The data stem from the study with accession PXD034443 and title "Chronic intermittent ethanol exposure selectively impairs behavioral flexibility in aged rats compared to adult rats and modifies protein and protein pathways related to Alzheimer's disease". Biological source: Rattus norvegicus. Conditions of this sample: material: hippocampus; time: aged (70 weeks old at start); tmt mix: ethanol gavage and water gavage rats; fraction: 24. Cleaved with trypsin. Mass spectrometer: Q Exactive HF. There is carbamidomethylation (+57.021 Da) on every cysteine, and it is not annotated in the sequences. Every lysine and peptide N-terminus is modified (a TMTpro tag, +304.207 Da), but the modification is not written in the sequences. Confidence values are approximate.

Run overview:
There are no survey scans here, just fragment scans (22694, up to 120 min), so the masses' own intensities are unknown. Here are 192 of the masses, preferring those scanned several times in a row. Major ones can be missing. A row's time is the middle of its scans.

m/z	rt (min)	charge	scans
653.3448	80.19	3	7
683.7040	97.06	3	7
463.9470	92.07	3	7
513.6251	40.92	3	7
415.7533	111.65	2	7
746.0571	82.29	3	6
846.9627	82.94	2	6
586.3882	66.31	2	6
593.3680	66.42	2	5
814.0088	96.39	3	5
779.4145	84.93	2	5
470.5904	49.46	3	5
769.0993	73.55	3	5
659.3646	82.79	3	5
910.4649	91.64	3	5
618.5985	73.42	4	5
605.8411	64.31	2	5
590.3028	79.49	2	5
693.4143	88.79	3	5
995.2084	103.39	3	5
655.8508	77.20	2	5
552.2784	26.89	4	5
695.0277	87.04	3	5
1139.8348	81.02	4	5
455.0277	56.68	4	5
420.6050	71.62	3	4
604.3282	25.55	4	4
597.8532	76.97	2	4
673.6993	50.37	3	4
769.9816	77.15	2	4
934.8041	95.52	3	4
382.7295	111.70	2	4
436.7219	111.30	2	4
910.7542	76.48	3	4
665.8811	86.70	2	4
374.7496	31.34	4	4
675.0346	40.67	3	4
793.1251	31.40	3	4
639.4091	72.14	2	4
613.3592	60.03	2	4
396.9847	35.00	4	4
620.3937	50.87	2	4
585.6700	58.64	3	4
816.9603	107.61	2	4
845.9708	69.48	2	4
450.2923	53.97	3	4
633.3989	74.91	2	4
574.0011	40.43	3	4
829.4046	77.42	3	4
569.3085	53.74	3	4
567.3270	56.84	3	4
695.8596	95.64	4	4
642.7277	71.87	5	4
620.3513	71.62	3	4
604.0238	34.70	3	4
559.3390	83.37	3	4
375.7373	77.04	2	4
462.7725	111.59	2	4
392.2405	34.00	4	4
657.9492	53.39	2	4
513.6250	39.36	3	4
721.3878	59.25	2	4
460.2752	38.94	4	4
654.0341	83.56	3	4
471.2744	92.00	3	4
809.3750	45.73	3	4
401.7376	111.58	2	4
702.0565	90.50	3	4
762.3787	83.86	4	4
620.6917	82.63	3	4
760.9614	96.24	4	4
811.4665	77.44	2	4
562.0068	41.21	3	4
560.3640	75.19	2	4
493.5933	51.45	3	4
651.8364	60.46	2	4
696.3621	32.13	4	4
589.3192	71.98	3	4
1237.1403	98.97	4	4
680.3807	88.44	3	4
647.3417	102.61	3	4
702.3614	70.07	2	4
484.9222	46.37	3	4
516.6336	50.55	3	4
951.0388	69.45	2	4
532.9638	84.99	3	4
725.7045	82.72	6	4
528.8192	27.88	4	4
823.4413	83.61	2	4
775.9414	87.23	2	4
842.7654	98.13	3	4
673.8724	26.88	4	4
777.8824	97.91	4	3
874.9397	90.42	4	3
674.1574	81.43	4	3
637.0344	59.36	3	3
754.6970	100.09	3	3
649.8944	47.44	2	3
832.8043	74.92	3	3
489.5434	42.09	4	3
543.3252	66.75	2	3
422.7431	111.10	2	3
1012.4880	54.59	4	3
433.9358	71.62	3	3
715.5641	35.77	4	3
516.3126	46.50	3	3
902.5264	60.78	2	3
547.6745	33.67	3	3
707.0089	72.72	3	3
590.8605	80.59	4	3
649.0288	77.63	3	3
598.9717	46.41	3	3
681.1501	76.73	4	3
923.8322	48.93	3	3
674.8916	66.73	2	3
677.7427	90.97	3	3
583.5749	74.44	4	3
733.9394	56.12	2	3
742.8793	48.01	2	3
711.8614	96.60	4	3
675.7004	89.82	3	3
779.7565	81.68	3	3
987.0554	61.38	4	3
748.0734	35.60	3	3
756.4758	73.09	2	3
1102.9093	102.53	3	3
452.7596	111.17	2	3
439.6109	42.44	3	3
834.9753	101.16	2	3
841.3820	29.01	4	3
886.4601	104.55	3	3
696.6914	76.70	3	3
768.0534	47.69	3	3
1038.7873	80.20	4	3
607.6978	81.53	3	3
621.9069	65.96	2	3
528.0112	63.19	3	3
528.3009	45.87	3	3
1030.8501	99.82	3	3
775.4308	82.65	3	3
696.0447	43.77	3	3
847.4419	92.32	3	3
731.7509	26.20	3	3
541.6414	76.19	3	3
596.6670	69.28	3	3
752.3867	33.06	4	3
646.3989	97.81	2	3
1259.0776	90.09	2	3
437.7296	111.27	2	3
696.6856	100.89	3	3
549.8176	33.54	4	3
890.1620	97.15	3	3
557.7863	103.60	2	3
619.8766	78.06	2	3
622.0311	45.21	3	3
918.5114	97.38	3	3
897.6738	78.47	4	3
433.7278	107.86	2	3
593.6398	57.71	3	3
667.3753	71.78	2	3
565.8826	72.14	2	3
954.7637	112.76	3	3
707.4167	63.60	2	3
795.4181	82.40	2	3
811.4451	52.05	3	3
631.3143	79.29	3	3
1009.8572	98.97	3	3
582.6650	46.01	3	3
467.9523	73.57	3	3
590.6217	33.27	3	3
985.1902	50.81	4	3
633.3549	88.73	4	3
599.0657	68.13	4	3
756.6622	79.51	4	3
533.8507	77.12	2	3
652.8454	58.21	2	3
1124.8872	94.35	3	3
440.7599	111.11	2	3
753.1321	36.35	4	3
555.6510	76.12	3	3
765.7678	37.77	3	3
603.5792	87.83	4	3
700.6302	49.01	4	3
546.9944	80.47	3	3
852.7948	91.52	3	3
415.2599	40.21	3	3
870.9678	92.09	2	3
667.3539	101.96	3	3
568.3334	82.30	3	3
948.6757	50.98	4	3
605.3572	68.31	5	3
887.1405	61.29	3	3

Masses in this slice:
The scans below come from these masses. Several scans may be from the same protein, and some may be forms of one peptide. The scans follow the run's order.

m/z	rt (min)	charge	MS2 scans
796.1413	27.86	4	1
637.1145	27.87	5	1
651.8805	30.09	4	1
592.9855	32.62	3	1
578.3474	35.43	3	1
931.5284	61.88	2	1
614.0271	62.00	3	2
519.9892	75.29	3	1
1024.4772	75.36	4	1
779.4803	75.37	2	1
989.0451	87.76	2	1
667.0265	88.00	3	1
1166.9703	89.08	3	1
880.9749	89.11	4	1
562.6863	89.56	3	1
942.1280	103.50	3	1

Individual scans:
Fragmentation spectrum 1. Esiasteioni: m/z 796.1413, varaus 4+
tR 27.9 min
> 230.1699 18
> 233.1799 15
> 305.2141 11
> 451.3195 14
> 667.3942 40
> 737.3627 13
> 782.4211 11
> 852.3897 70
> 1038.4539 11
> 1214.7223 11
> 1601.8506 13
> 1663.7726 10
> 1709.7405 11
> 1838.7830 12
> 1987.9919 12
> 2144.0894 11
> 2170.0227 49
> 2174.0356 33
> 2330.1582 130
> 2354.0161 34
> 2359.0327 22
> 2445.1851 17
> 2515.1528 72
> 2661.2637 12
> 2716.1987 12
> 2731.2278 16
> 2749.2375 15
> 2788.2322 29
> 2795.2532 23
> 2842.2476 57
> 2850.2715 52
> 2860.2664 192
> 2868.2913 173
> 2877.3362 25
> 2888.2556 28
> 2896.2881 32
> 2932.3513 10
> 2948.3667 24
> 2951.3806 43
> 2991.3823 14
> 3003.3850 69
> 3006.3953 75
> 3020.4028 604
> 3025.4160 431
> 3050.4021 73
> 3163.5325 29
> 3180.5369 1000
Leading candidate: SESEDGEREQEEEEKDSEK
Assignment confidence: 90%
Interpreted peaks: tag ion 305.2141, y1+ 451.3195, y3+ 667.3942, b4+ 737.3627, y4+ 782.4211, b5+ 852.3897, b7+ 1038.4539, y5+ 1214.7223, y8+ 1601.8506, b12+ 1709.7405, b13+ 1838.7830, y11+ 1987.9919, y12+ 2144.0894, y14+ 2330.1582, y15+ 2445.1851, b16+ 2515.1528, y17+ 2661.2637, b18+ 2731.2278

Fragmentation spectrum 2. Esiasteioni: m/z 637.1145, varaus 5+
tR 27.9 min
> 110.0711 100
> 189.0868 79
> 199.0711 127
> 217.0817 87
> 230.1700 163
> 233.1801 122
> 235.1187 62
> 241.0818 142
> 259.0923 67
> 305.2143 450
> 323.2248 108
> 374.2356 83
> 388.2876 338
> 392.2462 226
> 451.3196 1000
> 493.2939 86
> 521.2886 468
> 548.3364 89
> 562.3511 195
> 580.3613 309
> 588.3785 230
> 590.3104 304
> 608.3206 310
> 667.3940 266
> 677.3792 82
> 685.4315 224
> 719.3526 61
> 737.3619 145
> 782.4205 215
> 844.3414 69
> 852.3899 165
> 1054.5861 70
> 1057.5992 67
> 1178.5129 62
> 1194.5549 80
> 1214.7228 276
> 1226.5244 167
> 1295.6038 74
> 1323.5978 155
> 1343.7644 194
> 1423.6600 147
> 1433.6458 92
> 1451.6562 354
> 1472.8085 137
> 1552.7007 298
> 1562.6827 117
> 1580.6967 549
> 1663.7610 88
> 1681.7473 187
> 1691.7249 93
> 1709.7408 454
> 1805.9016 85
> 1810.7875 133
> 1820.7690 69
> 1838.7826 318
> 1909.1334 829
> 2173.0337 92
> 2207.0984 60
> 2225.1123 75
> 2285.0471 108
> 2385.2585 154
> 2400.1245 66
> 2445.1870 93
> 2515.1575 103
The same neutral mass as scan 1, in a different charge state and at about the same time. The peaks in common include that scan's b12+, b13+, b16+, y1+, y3+, y4+, y5+ and y15+.
Leading candidate: SESEDGEREQEEEEKDSEK
Assignment confidence: 99%
Interpreted peaks: int ES-CO 189.0868, int ES-H2O 199.0711, int ES 217.0817, int EE-H2O 241.0818, int EE 259.0923, tag ion 305.2143, b1+ 392.2462, y1+ 451.3196, a2+ 493.2939, b2+ 521.2886, int KD 548.3364, y2-H2O+ 562.3511, y2+ 580.3613, b3-H2O+ 590.3104, b3+ 608.3206, y3+ 667.3940, int EKD 677.3792, b4-H2O+ 719.3526, b4+ 737.3619, y4+ 782.4205, b5+ 852.3899, b8+ 1194.5549, y5+ 1214.7228, a9+ 1295.6038, b9+ 1323.5978, y6+ 1343.7644, a10+ 1423.6600, b10-H2O+ 1433.6458, b10+ 1451.6562, y7+ 1472.8085, a11+ 1552.7007, b11-H2O+ 1562.6827, b11+ 1580.6967, a12+ 1681.7473, b12-H2O+ 1691.7249, b12+ 1709.7408, a13+ 1810.7875, b13-H2O+ 1820.7690, b13+ 1838.7826, b15+ 2400.1245, y15+ 2445.1870, b16+ 2515.1575

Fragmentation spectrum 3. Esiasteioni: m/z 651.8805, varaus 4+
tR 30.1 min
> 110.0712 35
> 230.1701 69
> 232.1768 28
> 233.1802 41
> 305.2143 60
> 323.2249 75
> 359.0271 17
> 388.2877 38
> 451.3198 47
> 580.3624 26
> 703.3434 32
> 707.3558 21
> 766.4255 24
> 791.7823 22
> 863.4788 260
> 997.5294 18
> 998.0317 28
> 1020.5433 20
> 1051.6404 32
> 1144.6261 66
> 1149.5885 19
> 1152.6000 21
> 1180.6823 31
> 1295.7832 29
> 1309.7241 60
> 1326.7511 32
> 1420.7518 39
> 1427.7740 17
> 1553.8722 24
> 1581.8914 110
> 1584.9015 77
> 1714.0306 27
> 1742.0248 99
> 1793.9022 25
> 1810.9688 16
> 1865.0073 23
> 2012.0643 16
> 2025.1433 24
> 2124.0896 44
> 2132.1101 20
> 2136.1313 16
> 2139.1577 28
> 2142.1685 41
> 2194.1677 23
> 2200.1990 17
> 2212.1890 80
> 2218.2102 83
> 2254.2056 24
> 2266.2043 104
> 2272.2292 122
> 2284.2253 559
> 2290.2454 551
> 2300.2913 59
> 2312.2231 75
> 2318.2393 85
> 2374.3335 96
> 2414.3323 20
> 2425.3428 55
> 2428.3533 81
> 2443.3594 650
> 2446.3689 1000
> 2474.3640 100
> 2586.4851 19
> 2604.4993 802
Leading candidate: GKQEEEKPGEEK
Assignment confidence: 90%
Interpreted peaks: tag ion 305.2143, y1+ 451.3198, y2+ 580.3624, y4+ 766.4255, y5+ 863.4788, b4+ 1051.6404, b5+ 1180.6823, y6+ 1295.7832, b6+ 1309.7241, y8+ 1553.8722, a7+ 1714.0306, b7+ 1742.0248, y10+ 1810.9688, b10+ 2025.1433, parent+ 2604.4993

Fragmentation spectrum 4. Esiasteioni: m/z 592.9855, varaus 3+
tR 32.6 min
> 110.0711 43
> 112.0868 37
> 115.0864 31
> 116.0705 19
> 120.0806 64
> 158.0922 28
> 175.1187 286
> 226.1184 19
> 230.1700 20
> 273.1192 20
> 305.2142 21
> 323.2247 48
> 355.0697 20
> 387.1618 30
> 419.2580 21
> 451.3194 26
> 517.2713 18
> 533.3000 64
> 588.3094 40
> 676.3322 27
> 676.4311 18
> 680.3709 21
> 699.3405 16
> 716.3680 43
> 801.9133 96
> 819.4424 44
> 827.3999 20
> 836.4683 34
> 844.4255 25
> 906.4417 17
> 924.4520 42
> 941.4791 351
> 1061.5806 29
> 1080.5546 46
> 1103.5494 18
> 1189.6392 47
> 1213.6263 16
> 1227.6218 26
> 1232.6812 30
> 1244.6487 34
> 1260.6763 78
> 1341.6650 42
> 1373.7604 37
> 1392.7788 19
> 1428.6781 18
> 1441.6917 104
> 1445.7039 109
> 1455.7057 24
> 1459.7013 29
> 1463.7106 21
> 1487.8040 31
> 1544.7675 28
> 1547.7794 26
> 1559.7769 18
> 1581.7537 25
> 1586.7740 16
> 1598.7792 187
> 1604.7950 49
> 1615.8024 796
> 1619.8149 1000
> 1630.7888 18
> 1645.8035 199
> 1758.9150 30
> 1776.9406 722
Leading candidate: NNFRPQQALNDR
Assignment confidence: 99%
Interpreted peaks: imm R-NH3 112.0868, imm F 120.0806, y1-NH3+ 158.0922, y1+ 175.1187, y2-NH3+ 273.1192, tag ion 305.2142, y3-NH3+ 387.1618, b1+ 419.2580, y4+ 517.2713, b2+ 533.3000, y5+ 588.3094, b3+ 680.3709, y6-NH3+ 699.3405, y6+ 716.3680, b11++ 801.9133, b4-NH3+ 819.4424, y7-NH3+ 827.3999, b4+ 836.4683, y7+ 844.4255, y8-NH3+ 924.4520, y8+ 941.4791, b6+ 1061.5806, y9-NH3+ 1080.5546, b7+ 1189.6392, y10-NH3+ 1227.6218, a8+ 1232.6812, y10+ 1244.6487, b8+ 1260.6763, y11-NH3+ 1341.6650, b9+ 1373.7604, b10+ 1487.8040, parent+ 1776.9406

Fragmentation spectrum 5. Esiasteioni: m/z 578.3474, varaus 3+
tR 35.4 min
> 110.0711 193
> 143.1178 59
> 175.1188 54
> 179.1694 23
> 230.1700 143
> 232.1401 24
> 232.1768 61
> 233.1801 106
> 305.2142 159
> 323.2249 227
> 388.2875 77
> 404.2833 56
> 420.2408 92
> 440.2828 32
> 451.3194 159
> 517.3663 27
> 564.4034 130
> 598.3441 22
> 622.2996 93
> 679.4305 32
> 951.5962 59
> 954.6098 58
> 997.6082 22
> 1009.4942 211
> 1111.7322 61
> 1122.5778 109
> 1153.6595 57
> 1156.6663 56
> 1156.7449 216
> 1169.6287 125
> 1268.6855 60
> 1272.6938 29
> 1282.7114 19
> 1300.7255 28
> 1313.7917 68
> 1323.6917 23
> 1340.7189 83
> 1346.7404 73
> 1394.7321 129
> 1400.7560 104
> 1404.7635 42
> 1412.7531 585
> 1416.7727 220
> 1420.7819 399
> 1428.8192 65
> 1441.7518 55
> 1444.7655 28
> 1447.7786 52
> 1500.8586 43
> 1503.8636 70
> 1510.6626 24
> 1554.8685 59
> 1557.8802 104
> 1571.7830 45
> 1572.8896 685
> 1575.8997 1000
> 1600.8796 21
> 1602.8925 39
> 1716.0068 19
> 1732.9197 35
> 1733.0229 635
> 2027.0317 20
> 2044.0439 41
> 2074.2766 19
Leading candidate: DSDKDLK
Assignment confidence: 90%
Interpreted peaks: tag ion 305.2142, b1+ 420.2408, y1+ 451.3194, y2+ 564.4034, b3+ 622.2996, y3+ 679.4305, y4+ 1111.7322, b5+ 1169.6287, b6+ 1282.7114, y6+ 1313.7917, parent+ 1733.0229

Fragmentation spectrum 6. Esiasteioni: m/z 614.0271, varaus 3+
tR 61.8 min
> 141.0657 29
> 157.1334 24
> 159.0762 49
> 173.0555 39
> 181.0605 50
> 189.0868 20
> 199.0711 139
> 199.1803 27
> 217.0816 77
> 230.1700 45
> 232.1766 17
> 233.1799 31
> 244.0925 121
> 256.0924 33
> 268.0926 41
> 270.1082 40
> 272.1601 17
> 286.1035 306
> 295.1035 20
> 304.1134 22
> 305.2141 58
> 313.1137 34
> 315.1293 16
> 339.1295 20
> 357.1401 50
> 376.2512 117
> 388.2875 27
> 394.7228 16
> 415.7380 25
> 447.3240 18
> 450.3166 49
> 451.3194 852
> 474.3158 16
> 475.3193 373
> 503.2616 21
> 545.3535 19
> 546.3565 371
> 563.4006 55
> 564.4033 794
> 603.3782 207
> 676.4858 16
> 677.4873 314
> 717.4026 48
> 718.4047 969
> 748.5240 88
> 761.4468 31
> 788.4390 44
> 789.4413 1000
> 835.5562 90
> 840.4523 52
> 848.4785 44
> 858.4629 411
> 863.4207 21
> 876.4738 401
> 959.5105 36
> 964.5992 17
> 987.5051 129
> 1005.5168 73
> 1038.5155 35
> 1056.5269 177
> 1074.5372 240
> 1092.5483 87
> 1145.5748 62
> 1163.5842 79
Leading candidate: AVAGDASESALLK
Assignment confidence: 99%
Interpreted peaks: int AS-H2O 141.0657, int AS 159.0762, int GD 173.0555, int SE-CO 189.0868, int SE-H2O 199.0711, int SE 217.0816, int AGD 244.0925, int SAL 272.1601, int SES-H2O 286.1035, int SES 304.1134, tag ion 305.2141, int AGDA 315.1293, b1+ 376.2512, a2+ 447.3240, y1+ 451.3194, b2+ 475.3193, b3+ 546.3565, y2+ 564.4033, b4+ 603.3782, y3+ 677.4873, b5+ 718.4047, y4+ 748.5240, a6+ 761.4468, b6+ 789.4413, y5+ 835.5562, a7+ 848.4785, b7-H2O+ 858.4629, b7+ 876.4738, y6+ 964.5992, b8-H2O+ 987.5051, b8+ 1005.5168, b9-H2O+ 1074.5372, b9+ 1092.5483, b10-H2O+ 1145.5748, b10+ 1163.5842

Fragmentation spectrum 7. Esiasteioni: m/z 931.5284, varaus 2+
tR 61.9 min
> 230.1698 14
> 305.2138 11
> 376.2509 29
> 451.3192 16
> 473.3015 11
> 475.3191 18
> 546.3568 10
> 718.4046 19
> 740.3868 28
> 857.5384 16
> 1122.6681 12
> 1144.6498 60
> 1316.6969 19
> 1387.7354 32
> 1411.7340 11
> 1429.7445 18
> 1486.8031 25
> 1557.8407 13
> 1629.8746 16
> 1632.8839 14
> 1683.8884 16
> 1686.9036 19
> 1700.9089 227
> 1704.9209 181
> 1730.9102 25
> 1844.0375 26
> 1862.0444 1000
Leading candidate: AVAGDASESALLK, carrying a sodium ion in place of a proton (+21.982 Da) at an undetermined site
Assignment confidence: 40%
Interpreted peaks: tag ion 305.2138, b1+ 376.2509, y1+ 451.3192, b2+ 475.3191, b3+ 546.3568, b5+ 718.4046, y8+ 1144.6498, y10+ 1316.6969, y11+ 1387.7354, b12+ 1411.7340, y12+ 1486.8031, parent+ 1862.0444

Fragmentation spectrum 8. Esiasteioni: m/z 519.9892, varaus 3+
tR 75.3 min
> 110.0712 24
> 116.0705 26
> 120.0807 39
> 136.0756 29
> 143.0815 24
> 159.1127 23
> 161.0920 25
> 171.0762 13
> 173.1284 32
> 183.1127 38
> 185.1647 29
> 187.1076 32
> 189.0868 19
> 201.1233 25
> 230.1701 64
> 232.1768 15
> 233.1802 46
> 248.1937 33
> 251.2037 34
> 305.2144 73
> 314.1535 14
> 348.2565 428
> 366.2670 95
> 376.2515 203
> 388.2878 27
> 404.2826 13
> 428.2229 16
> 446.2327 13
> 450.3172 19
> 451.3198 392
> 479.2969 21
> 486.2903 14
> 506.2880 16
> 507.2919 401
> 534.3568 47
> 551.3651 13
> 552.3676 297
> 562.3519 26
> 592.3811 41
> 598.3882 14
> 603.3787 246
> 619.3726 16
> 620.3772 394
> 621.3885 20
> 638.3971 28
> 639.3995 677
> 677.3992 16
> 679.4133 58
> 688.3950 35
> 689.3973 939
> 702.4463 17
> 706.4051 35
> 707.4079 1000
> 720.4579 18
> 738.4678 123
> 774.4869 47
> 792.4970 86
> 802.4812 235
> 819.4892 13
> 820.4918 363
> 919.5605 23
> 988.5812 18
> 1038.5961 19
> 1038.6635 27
Leading candidate: AMLSLVSTK
Assignment confidence: 99%
Interpreted peaks: int VS-CO 159.1127, int ST-CO 161.0920, int ST-H2O 171.0762, int LS-CO 173.1284, int LS-H2O 183.1127, int VS 187.1076, int ST 189.0868, int LS 201.1233, tag ion 305.2144, a1+ 348.2565, b1+ 376.2515, y1+ 451.3198, a2+ 479.2969, b2+ 507.2919, y2-H2O+ 534.3568, y2+ 552.3676, a3+ 592.3811, b3+ 620.3772, y3-H2O+ 621.3885, y3+ 639.3995, a4+ 679.4133, b4-H2O+ 689.3973, b4+ 707.4079, y4-H2O+ 720.4579, y4+ 738.4678, a5+ 792.4970, b5-H2O+ 802.4812, b5+ 820.4918, b6+ 919.5605, b7-H2O+ 988.5812

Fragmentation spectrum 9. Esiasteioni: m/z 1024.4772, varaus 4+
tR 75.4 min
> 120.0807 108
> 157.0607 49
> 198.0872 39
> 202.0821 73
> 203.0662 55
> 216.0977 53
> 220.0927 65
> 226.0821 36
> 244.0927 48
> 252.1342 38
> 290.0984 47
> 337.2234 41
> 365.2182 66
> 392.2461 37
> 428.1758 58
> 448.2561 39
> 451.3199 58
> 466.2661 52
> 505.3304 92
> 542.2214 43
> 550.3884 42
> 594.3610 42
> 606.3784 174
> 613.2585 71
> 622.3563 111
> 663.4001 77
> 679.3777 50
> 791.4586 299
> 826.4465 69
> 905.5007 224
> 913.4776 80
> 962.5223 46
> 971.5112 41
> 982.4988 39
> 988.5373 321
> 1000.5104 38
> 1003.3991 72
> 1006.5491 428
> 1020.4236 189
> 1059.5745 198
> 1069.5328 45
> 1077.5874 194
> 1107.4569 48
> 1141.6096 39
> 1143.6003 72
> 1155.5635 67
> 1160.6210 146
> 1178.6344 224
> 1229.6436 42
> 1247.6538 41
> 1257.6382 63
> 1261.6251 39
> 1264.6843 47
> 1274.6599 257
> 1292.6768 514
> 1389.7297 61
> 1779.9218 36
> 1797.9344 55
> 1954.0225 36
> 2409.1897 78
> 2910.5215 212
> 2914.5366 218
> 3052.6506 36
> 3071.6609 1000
Leading candidate: SLTGQNTATNPPGLTGVGFSSSSSSSSSSSPSNENATSNS
Assignment confidence: 90%
Interpreted peaks: imm F 120.0807, int NT-H2O 198.0872, y2-H2O+ 202.0821, y2-NH3+ 203.0662, int NT 216.0977, y2+ 220.0927, int NE-H2O 226.0821, int NE 244.0927, int PPG 252.1342, y3-NH3+ 290.0984, int PPGL 365.2182, b1+ 392.2461, int PSNE 428.1758, int PPGLT 466.2661, b2+ 505.3304, int PSNEN 542.2214, b3+ 606.3784, int PSNENA 613.2585, b4+ 663.4001, b5+ 791.4586, b6+ 905.5007, b7-H2O+ 988.5373, y10-NH3+ 1003.3991, b7+ 1006.5491, y10+ 1020.4236, b8-H2O+ 1059.5745, b8+ 1077.5874, y11+ 1107.4569, b9-H2O+ 1160.6210, b9+ 1178.6344, a10+ 1264.6843, b10-H2O+ 1274.6599, b10+ 1292.6768, b11+ 1389.7297, b16-NH3+ 1797.9344, b18-NH3+ 1954.0225

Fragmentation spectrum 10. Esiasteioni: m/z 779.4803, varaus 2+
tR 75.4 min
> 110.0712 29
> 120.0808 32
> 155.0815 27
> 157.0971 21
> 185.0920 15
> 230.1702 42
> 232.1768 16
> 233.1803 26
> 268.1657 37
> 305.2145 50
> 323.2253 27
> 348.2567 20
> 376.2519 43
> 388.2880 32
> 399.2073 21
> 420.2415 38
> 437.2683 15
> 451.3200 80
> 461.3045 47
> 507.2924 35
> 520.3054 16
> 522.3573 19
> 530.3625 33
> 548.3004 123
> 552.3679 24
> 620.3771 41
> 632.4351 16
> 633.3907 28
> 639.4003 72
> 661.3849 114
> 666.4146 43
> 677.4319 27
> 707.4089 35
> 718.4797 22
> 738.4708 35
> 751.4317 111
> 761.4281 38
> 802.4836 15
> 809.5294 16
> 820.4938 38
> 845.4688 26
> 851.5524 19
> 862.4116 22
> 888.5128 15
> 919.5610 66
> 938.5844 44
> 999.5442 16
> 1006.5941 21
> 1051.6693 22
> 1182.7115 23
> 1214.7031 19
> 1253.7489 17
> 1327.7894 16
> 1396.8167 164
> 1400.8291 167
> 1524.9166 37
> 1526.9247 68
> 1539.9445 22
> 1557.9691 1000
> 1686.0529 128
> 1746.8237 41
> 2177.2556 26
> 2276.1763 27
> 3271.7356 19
The same neutral mass as scan 8, in a different charge state and at about the same time. The peaks in common include scan 8's b3+, b4+, b5+, b6+, y1+, y2+, y3+ and y4+.
Leading candidate: AMLSLVSTK
Assignment confidence: 99%
Interpreted peaks: tag ion 305.2145, a1+ 348.2567, b1+ 376.2519, y1+ 451.3200, b2+ 507.2924, y2+ 552.3679, b3+ 620.3771, y3+ 639.4003, b4+ 707.4089, y4+ 738.4708, b5-H2O+ 802.4836, b5+ 820.4938, y5+ 851.5524, b6+ 919.5610, y6+ 938.5844, b7+ 1006.5941, y7+ 1051.6693, y8+ 1182.7115

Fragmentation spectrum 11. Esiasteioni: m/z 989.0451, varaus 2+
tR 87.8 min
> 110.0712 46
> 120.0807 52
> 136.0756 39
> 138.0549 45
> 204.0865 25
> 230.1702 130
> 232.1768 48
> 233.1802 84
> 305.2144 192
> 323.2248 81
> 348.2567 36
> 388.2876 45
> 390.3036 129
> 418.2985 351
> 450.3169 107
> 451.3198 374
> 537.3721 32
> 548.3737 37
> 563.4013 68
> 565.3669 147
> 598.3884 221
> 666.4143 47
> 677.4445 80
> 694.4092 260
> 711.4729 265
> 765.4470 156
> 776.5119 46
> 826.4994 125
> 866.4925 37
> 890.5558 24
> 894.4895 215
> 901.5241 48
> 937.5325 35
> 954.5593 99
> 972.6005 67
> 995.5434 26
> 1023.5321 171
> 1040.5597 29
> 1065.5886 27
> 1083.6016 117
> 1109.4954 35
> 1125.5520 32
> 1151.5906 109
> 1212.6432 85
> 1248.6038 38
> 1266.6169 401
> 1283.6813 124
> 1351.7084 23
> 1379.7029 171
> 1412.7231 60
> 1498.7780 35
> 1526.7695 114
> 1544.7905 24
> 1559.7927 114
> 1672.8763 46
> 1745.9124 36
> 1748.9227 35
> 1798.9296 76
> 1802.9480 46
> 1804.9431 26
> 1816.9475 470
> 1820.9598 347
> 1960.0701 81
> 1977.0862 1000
Leading candidate: LFEAEEQDLFK
Assignment confidence: 99%
Interpreted peaks: imm F 120.0807, tag ion 305.2144, a1+ 390.3036, b1+ 418.2985, y1+ 451.3198, a2+ 537.3721, b2+ 565.3669, y2+ 598.3884, a3+ 666.4143, b3+ 694.4092, y3+ 711.4729, b4+ 765.4470, y4+ 826.4994, a5+ 866.4925, b5+ 894.4895, y5-NH3+ 937.5325, y5+ 954.5593, a6+ 995.5434, b6+ 1023.5321, y6-H2O+ 1065.5886, y6+ 1083.6016, b7+ 1151.5906, y7+ 1212.6432, b8-H2O+ 1248.6038, b8+ 1266.6169, y8+ 1283.6813, a9+ 1351.7084, b9+ 1379.7029, y9+ 1412.7231, a10+ 1498.7780, b10+ 1526.7695, y10+ 1559.7927, parent+ 1977.0862

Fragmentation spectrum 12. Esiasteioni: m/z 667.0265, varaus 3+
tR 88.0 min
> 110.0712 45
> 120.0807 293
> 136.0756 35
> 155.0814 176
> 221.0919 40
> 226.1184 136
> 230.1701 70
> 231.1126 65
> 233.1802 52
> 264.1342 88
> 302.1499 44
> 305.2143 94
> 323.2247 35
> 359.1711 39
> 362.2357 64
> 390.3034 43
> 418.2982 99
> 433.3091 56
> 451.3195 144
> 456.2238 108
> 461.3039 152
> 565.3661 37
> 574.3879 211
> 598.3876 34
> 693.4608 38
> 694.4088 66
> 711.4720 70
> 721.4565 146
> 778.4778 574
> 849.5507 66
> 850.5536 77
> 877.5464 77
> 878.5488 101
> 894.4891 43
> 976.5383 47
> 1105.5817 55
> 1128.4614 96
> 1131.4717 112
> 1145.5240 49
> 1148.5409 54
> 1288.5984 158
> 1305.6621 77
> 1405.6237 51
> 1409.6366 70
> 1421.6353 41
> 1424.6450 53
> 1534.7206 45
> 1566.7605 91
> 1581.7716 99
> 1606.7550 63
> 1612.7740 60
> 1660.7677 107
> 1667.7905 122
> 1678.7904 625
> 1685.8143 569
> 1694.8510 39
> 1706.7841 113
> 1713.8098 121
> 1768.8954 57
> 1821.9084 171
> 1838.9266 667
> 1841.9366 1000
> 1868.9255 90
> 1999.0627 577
Leading candidate: LFEAEEQDLFK plus a sodium ion in place of a proton (+21.982 Da), site not determined
Assignment confidence: 40%
Interpreted peaks: imm F 120.0807, tag ion 305.2143, a1+ 390.3034, b1+ 418.2982, y1-H2O+ 433.3091, y1+ 451.3195, b2+ 565.3661, y2+ 598.3876, y3-H2O+ 693.4608, b3+ 694.4088, y3+ 711.4720, b5+ 894.4891, y6+ 1105.5817, b8+ 1288.5984, y8+ 1305.6621, y10+ 1581.7716, parent+ 1999.0627

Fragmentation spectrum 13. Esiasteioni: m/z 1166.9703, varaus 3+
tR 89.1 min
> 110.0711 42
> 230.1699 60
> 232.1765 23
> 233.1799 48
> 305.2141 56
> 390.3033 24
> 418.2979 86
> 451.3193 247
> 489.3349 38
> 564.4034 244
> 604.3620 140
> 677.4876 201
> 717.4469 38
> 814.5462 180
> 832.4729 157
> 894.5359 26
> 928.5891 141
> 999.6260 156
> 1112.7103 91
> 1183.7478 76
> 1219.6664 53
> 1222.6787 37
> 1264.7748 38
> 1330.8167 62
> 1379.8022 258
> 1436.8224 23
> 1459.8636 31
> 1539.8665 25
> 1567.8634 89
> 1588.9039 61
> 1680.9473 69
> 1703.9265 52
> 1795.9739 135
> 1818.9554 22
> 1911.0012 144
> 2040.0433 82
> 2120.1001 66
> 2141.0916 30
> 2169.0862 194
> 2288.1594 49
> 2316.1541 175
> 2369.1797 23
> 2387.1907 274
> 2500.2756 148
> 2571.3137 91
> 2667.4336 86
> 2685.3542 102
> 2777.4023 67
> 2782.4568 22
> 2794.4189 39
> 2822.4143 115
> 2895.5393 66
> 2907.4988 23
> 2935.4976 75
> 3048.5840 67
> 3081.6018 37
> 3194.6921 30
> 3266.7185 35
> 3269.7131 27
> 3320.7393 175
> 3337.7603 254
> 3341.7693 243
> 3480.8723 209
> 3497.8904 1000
Leading candidate: LADIDKDGMLDDEEFALANHLIK
Assignment confidence: 99%
Interpreted peaks: imm H 110.0711, tag ion 305.2141, a1+ 390.3033, b1+ 418.2979, y1+ 451.3193, b2+ 489.3349, y2+ 564.4034, b3+ 604.3620, y3+ 677.4876, b4+ 717.4469, y4+ 814.5462, b5+ 832.4729, y5+ 928.5891, y6+ 999.6260, y7+ 1112.7103, y8+ 1183.7478, b6+ 1264.7748, y9+ 1330.8167, b7+ 1379.8022, b8+ 1436.8224, y10+ 1459.8636, a9+ 1539.8665, b9+ 1567.8634, y11+ 1588.9039, b10+ 1680.9473, y12+ 1703.9265, b11+ 1795.9739, y13+ 1818.9554, b12+ 1911.0012, b13+ 2040.0433, y16+ 2120.1001, a14+ 2141.0916, b14+ 2169.0862, a15+ 2288.1594, b15+ 2316.1541, b16-H2O+ 2369.1797, b16+ 2387.1907, b17+ 2500.2756, b18+ 2571.3137, y18+ 2667.4336, b19+ 2685.3542, y19+ 2782.4568, a20+ 2794.4189, b20+ 2822.4143, y20+ 2895.5393, a21+ 2907.4988, b21+ 2935.4976, b22+ 3048.5840, y22+ 3081.6018

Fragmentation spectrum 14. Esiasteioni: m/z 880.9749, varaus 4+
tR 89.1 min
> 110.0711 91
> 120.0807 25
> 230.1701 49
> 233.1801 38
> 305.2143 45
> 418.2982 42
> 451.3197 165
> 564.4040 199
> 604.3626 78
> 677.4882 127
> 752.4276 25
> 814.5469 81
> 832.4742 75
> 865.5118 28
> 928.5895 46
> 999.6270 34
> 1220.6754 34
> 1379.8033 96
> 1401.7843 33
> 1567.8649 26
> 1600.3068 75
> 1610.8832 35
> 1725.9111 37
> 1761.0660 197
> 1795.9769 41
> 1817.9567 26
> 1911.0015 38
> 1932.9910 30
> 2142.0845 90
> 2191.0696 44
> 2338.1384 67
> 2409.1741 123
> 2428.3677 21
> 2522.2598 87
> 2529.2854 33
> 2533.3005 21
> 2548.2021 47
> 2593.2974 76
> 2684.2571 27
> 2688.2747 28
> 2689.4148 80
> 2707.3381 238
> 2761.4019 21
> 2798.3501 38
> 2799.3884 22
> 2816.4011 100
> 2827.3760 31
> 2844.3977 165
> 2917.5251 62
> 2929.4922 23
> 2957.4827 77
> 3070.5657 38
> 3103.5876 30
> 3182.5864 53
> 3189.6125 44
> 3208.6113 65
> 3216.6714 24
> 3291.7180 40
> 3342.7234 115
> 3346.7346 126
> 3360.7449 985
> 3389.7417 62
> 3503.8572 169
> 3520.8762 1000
Relative to scan 13, the neutral mass is about 21.98 Da heavier. Shared peaks include scan 13's b11+, b12+, y1+, y2+, y3+, y4+, y5+ and y6+. Shifted by that mass: that scan's b14+ to 2191.0696, b15+ to 2338.1384, b16+ to 2409.1741, b17+ to 2522.2598, b18+ to 2593.2974.
Leading candidate: LADIDKDGMLDDEEFALANHLIK, carrying a sodium ion in place of a proton (+21.982 Da) at an undetermined site
Assignment confidence: 90%
Interpreted peaks: imm H 110.0711, imm F 120.0807, tag ion 305.2143, b1+ 418.2982, y1+ 451.3197, y2+ 564.4040, b3+ 604.3626, y3+ 677.4882, y4+ 814.5469, b5+ 832.4742, y5+ 928.5895, y6+ 999.6270, b7+ 1379.8033, b9+ 1567.8649, y11+ 1610.8832, y12+ 1725.9111, b11+ 1795.9769, b12+ 1911.0015, y16+ 2142.0845, b14+ 2191.0696, b15+ 2338.1384, b16+ 2409.1741, b17+ 2522.2598, b18+ 2593.2974, y18+ 2689.4148, b19+ 2707.3381, a20+ 2816.4011, b20-NH3+ 2827.3760, b20+ 2844.3977, y20+ 2917.5251, a21+ 2929.4922, b21+ 2957.4827, b22+ 3070.5657, y22+ 3103.5876, parent+ 3520.8762

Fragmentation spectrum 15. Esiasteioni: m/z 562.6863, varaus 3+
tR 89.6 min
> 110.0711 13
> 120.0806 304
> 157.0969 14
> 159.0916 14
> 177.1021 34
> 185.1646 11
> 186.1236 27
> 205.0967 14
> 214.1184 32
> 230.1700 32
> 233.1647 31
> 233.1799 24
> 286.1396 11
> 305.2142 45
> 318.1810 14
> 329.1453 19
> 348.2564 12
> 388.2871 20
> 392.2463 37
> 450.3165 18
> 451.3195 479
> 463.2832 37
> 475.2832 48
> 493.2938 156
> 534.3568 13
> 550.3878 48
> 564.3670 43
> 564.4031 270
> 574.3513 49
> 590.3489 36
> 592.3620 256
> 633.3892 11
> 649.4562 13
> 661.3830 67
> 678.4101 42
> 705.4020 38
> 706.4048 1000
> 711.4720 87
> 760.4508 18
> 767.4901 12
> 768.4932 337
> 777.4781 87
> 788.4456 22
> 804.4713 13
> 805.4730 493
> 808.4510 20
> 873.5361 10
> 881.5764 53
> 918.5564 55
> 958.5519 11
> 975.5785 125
Leading candidate: STVNVLGFLK
Assignment confidence: 99%
Interpreted peaks: imm F 120.0806, int GF-CO 177.1021, int VN-CO 186.1236, int GF 205.0967, int VN 214.1184, tag ion 305.2142, int LGF 318.1810, b1+ 392.2463, y1+ 451.3195, b2-H2O+ 475.2832, b2+ 493.2938, a3+ 564.3670, y2+ 564.4031, b3-H2O+ 574.3513, b3+ 592.3620, a4+ 678.4101, b4+ 706.4048, y3+ 711.4720, y4+ 768.4932, a5+ 777.4781, b5-NH3+ 788.4456, b5+ 805.4730, y5+ 881.5764, b6+ 918.5564, b7-NH3+ 958.5519, b7+ 975.5785

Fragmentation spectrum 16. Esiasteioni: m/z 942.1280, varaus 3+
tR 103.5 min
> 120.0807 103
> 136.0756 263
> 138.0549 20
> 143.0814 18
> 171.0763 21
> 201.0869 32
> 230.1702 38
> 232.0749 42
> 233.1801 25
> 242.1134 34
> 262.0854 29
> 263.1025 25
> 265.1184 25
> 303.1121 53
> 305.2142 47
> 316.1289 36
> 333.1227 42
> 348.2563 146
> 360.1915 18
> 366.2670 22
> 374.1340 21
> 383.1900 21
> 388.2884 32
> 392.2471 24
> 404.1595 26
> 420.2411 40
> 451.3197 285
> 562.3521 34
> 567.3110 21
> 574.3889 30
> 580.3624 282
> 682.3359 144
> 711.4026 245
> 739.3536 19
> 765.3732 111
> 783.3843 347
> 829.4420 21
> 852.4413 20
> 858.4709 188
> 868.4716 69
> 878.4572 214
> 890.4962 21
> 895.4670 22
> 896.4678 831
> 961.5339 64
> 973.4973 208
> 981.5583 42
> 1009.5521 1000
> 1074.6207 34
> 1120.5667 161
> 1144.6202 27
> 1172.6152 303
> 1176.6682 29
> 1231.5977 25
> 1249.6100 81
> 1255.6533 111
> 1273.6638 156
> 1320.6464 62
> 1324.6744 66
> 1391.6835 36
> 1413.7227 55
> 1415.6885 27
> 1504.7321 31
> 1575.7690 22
Leading candidate: DFDTLLYTCAAEFDFMEK
Assignment confidence: 99%
Interpreted peaks: imm F 120.0807, imm Y 136.0756, int AA 143.0814, int AE 201.0869, int CA 232.0749, int TC 262.0854, int FD 263.1025, int YT 265.1184, int CAA 303.1121, tag ion 305.2142, int TCA 333.1227, a1+ 392.2471, int TCAA 404.1595, b1+ 420.2411, y1+ 451.3197, y2-H2O+ 562.3521, b2+ 567.3110, y2+ 580.3624, b3+ 682.3359, y3+ 711.4026, b4-H2O+ 765.3732, b4+ 783.3843, y4+ 858.4709, a5+ 868.4716, b5-H2O+ 878.4572, b5+ 896.4678, y5+ 973.4973, a6+ 981.5583, b6+ 1009.5521, y6+ 1120.5667, a7+ 1144.6202, b7+ 1172.6152, y7-H2O+ 1231.5977, y7+ 1249.6100, b8-H2O+ 1255.6533, b8+ 1273.6638, y8+ 1320.6464, y9+ 1391.6835, b9-H2O+ 1415.6885, b10+ 1504.7321, b11+ 1575.7690

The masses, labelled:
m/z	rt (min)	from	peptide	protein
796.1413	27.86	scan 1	SESEDGEREQEEEEKDSEK	Ptprg
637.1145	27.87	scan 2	SESEDGEREQEEEEKDSEK	Ptprg
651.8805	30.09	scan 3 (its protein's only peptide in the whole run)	GKQEEEKPGEEK	Cdc40 (rests on one peptide)
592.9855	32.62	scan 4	NNFRPQQALNDR	Ptprg
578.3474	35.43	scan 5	DSDKDLK	Ptprg
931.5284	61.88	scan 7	AVAGDASESALLK plus a sodium ion in place of a proton (+21.982 Da), site not determined (only a guess)	Atp1a1, if the peptide is right
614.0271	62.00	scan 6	AVAGDASESALLK	Atp1a1
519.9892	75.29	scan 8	AMLSLVSTK	Ptprg
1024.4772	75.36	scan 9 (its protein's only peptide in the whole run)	SLTGQNTATNPPGLTGVGFSSSSSSSSSSSPSNENATSNS	Rnf126 (rests on one peptide)
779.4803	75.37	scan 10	AMLSLVSTK	Ptprg
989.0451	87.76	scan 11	LFEAEEQDLFK	Ehd3 (or a close relative)
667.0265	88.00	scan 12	LFEAEEQDLFK + a sodium ion in place of a proton (+21.982 Da) (site open) (only a guess)	Ehd3 (or a close relative), if the peptide is right
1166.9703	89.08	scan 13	LADIDKDGMLDDEEFALANHLIK	Ehd3
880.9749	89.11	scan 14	LADIDKDGMLDDEEFALANHLIK, carrying a sodium ion in place of a proton (+21.982 Da) at an undetermined site	Ehd3
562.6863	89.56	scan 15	STVNVLGFLK	Ptprg
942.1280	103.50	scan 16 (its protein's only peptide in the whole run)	DFDTLLYTCAAEFDFMEK	Dpy19l1 (rests on one peptide)

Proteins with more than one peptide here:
- Scans 1, 2, 4, 5, 8, 10 and 15: 5 peptides of Receptor-type tyrosine-protein phosphatase gamma (Ptprg, F1LP13). These scans cover residues 304-315, 401-407, 586-604, 1081-1090 and 1403-1411 of its 1442 residues.
- Scans 11, 13 and 14: 2 peptides of EH domain-containing protein 3 (Ehd3, Q8R491). These scans cover residues 270-280 and 487-509 of its 535 residues. 1 of the peptides could also come from a close relative. Scan 12 may belong here too.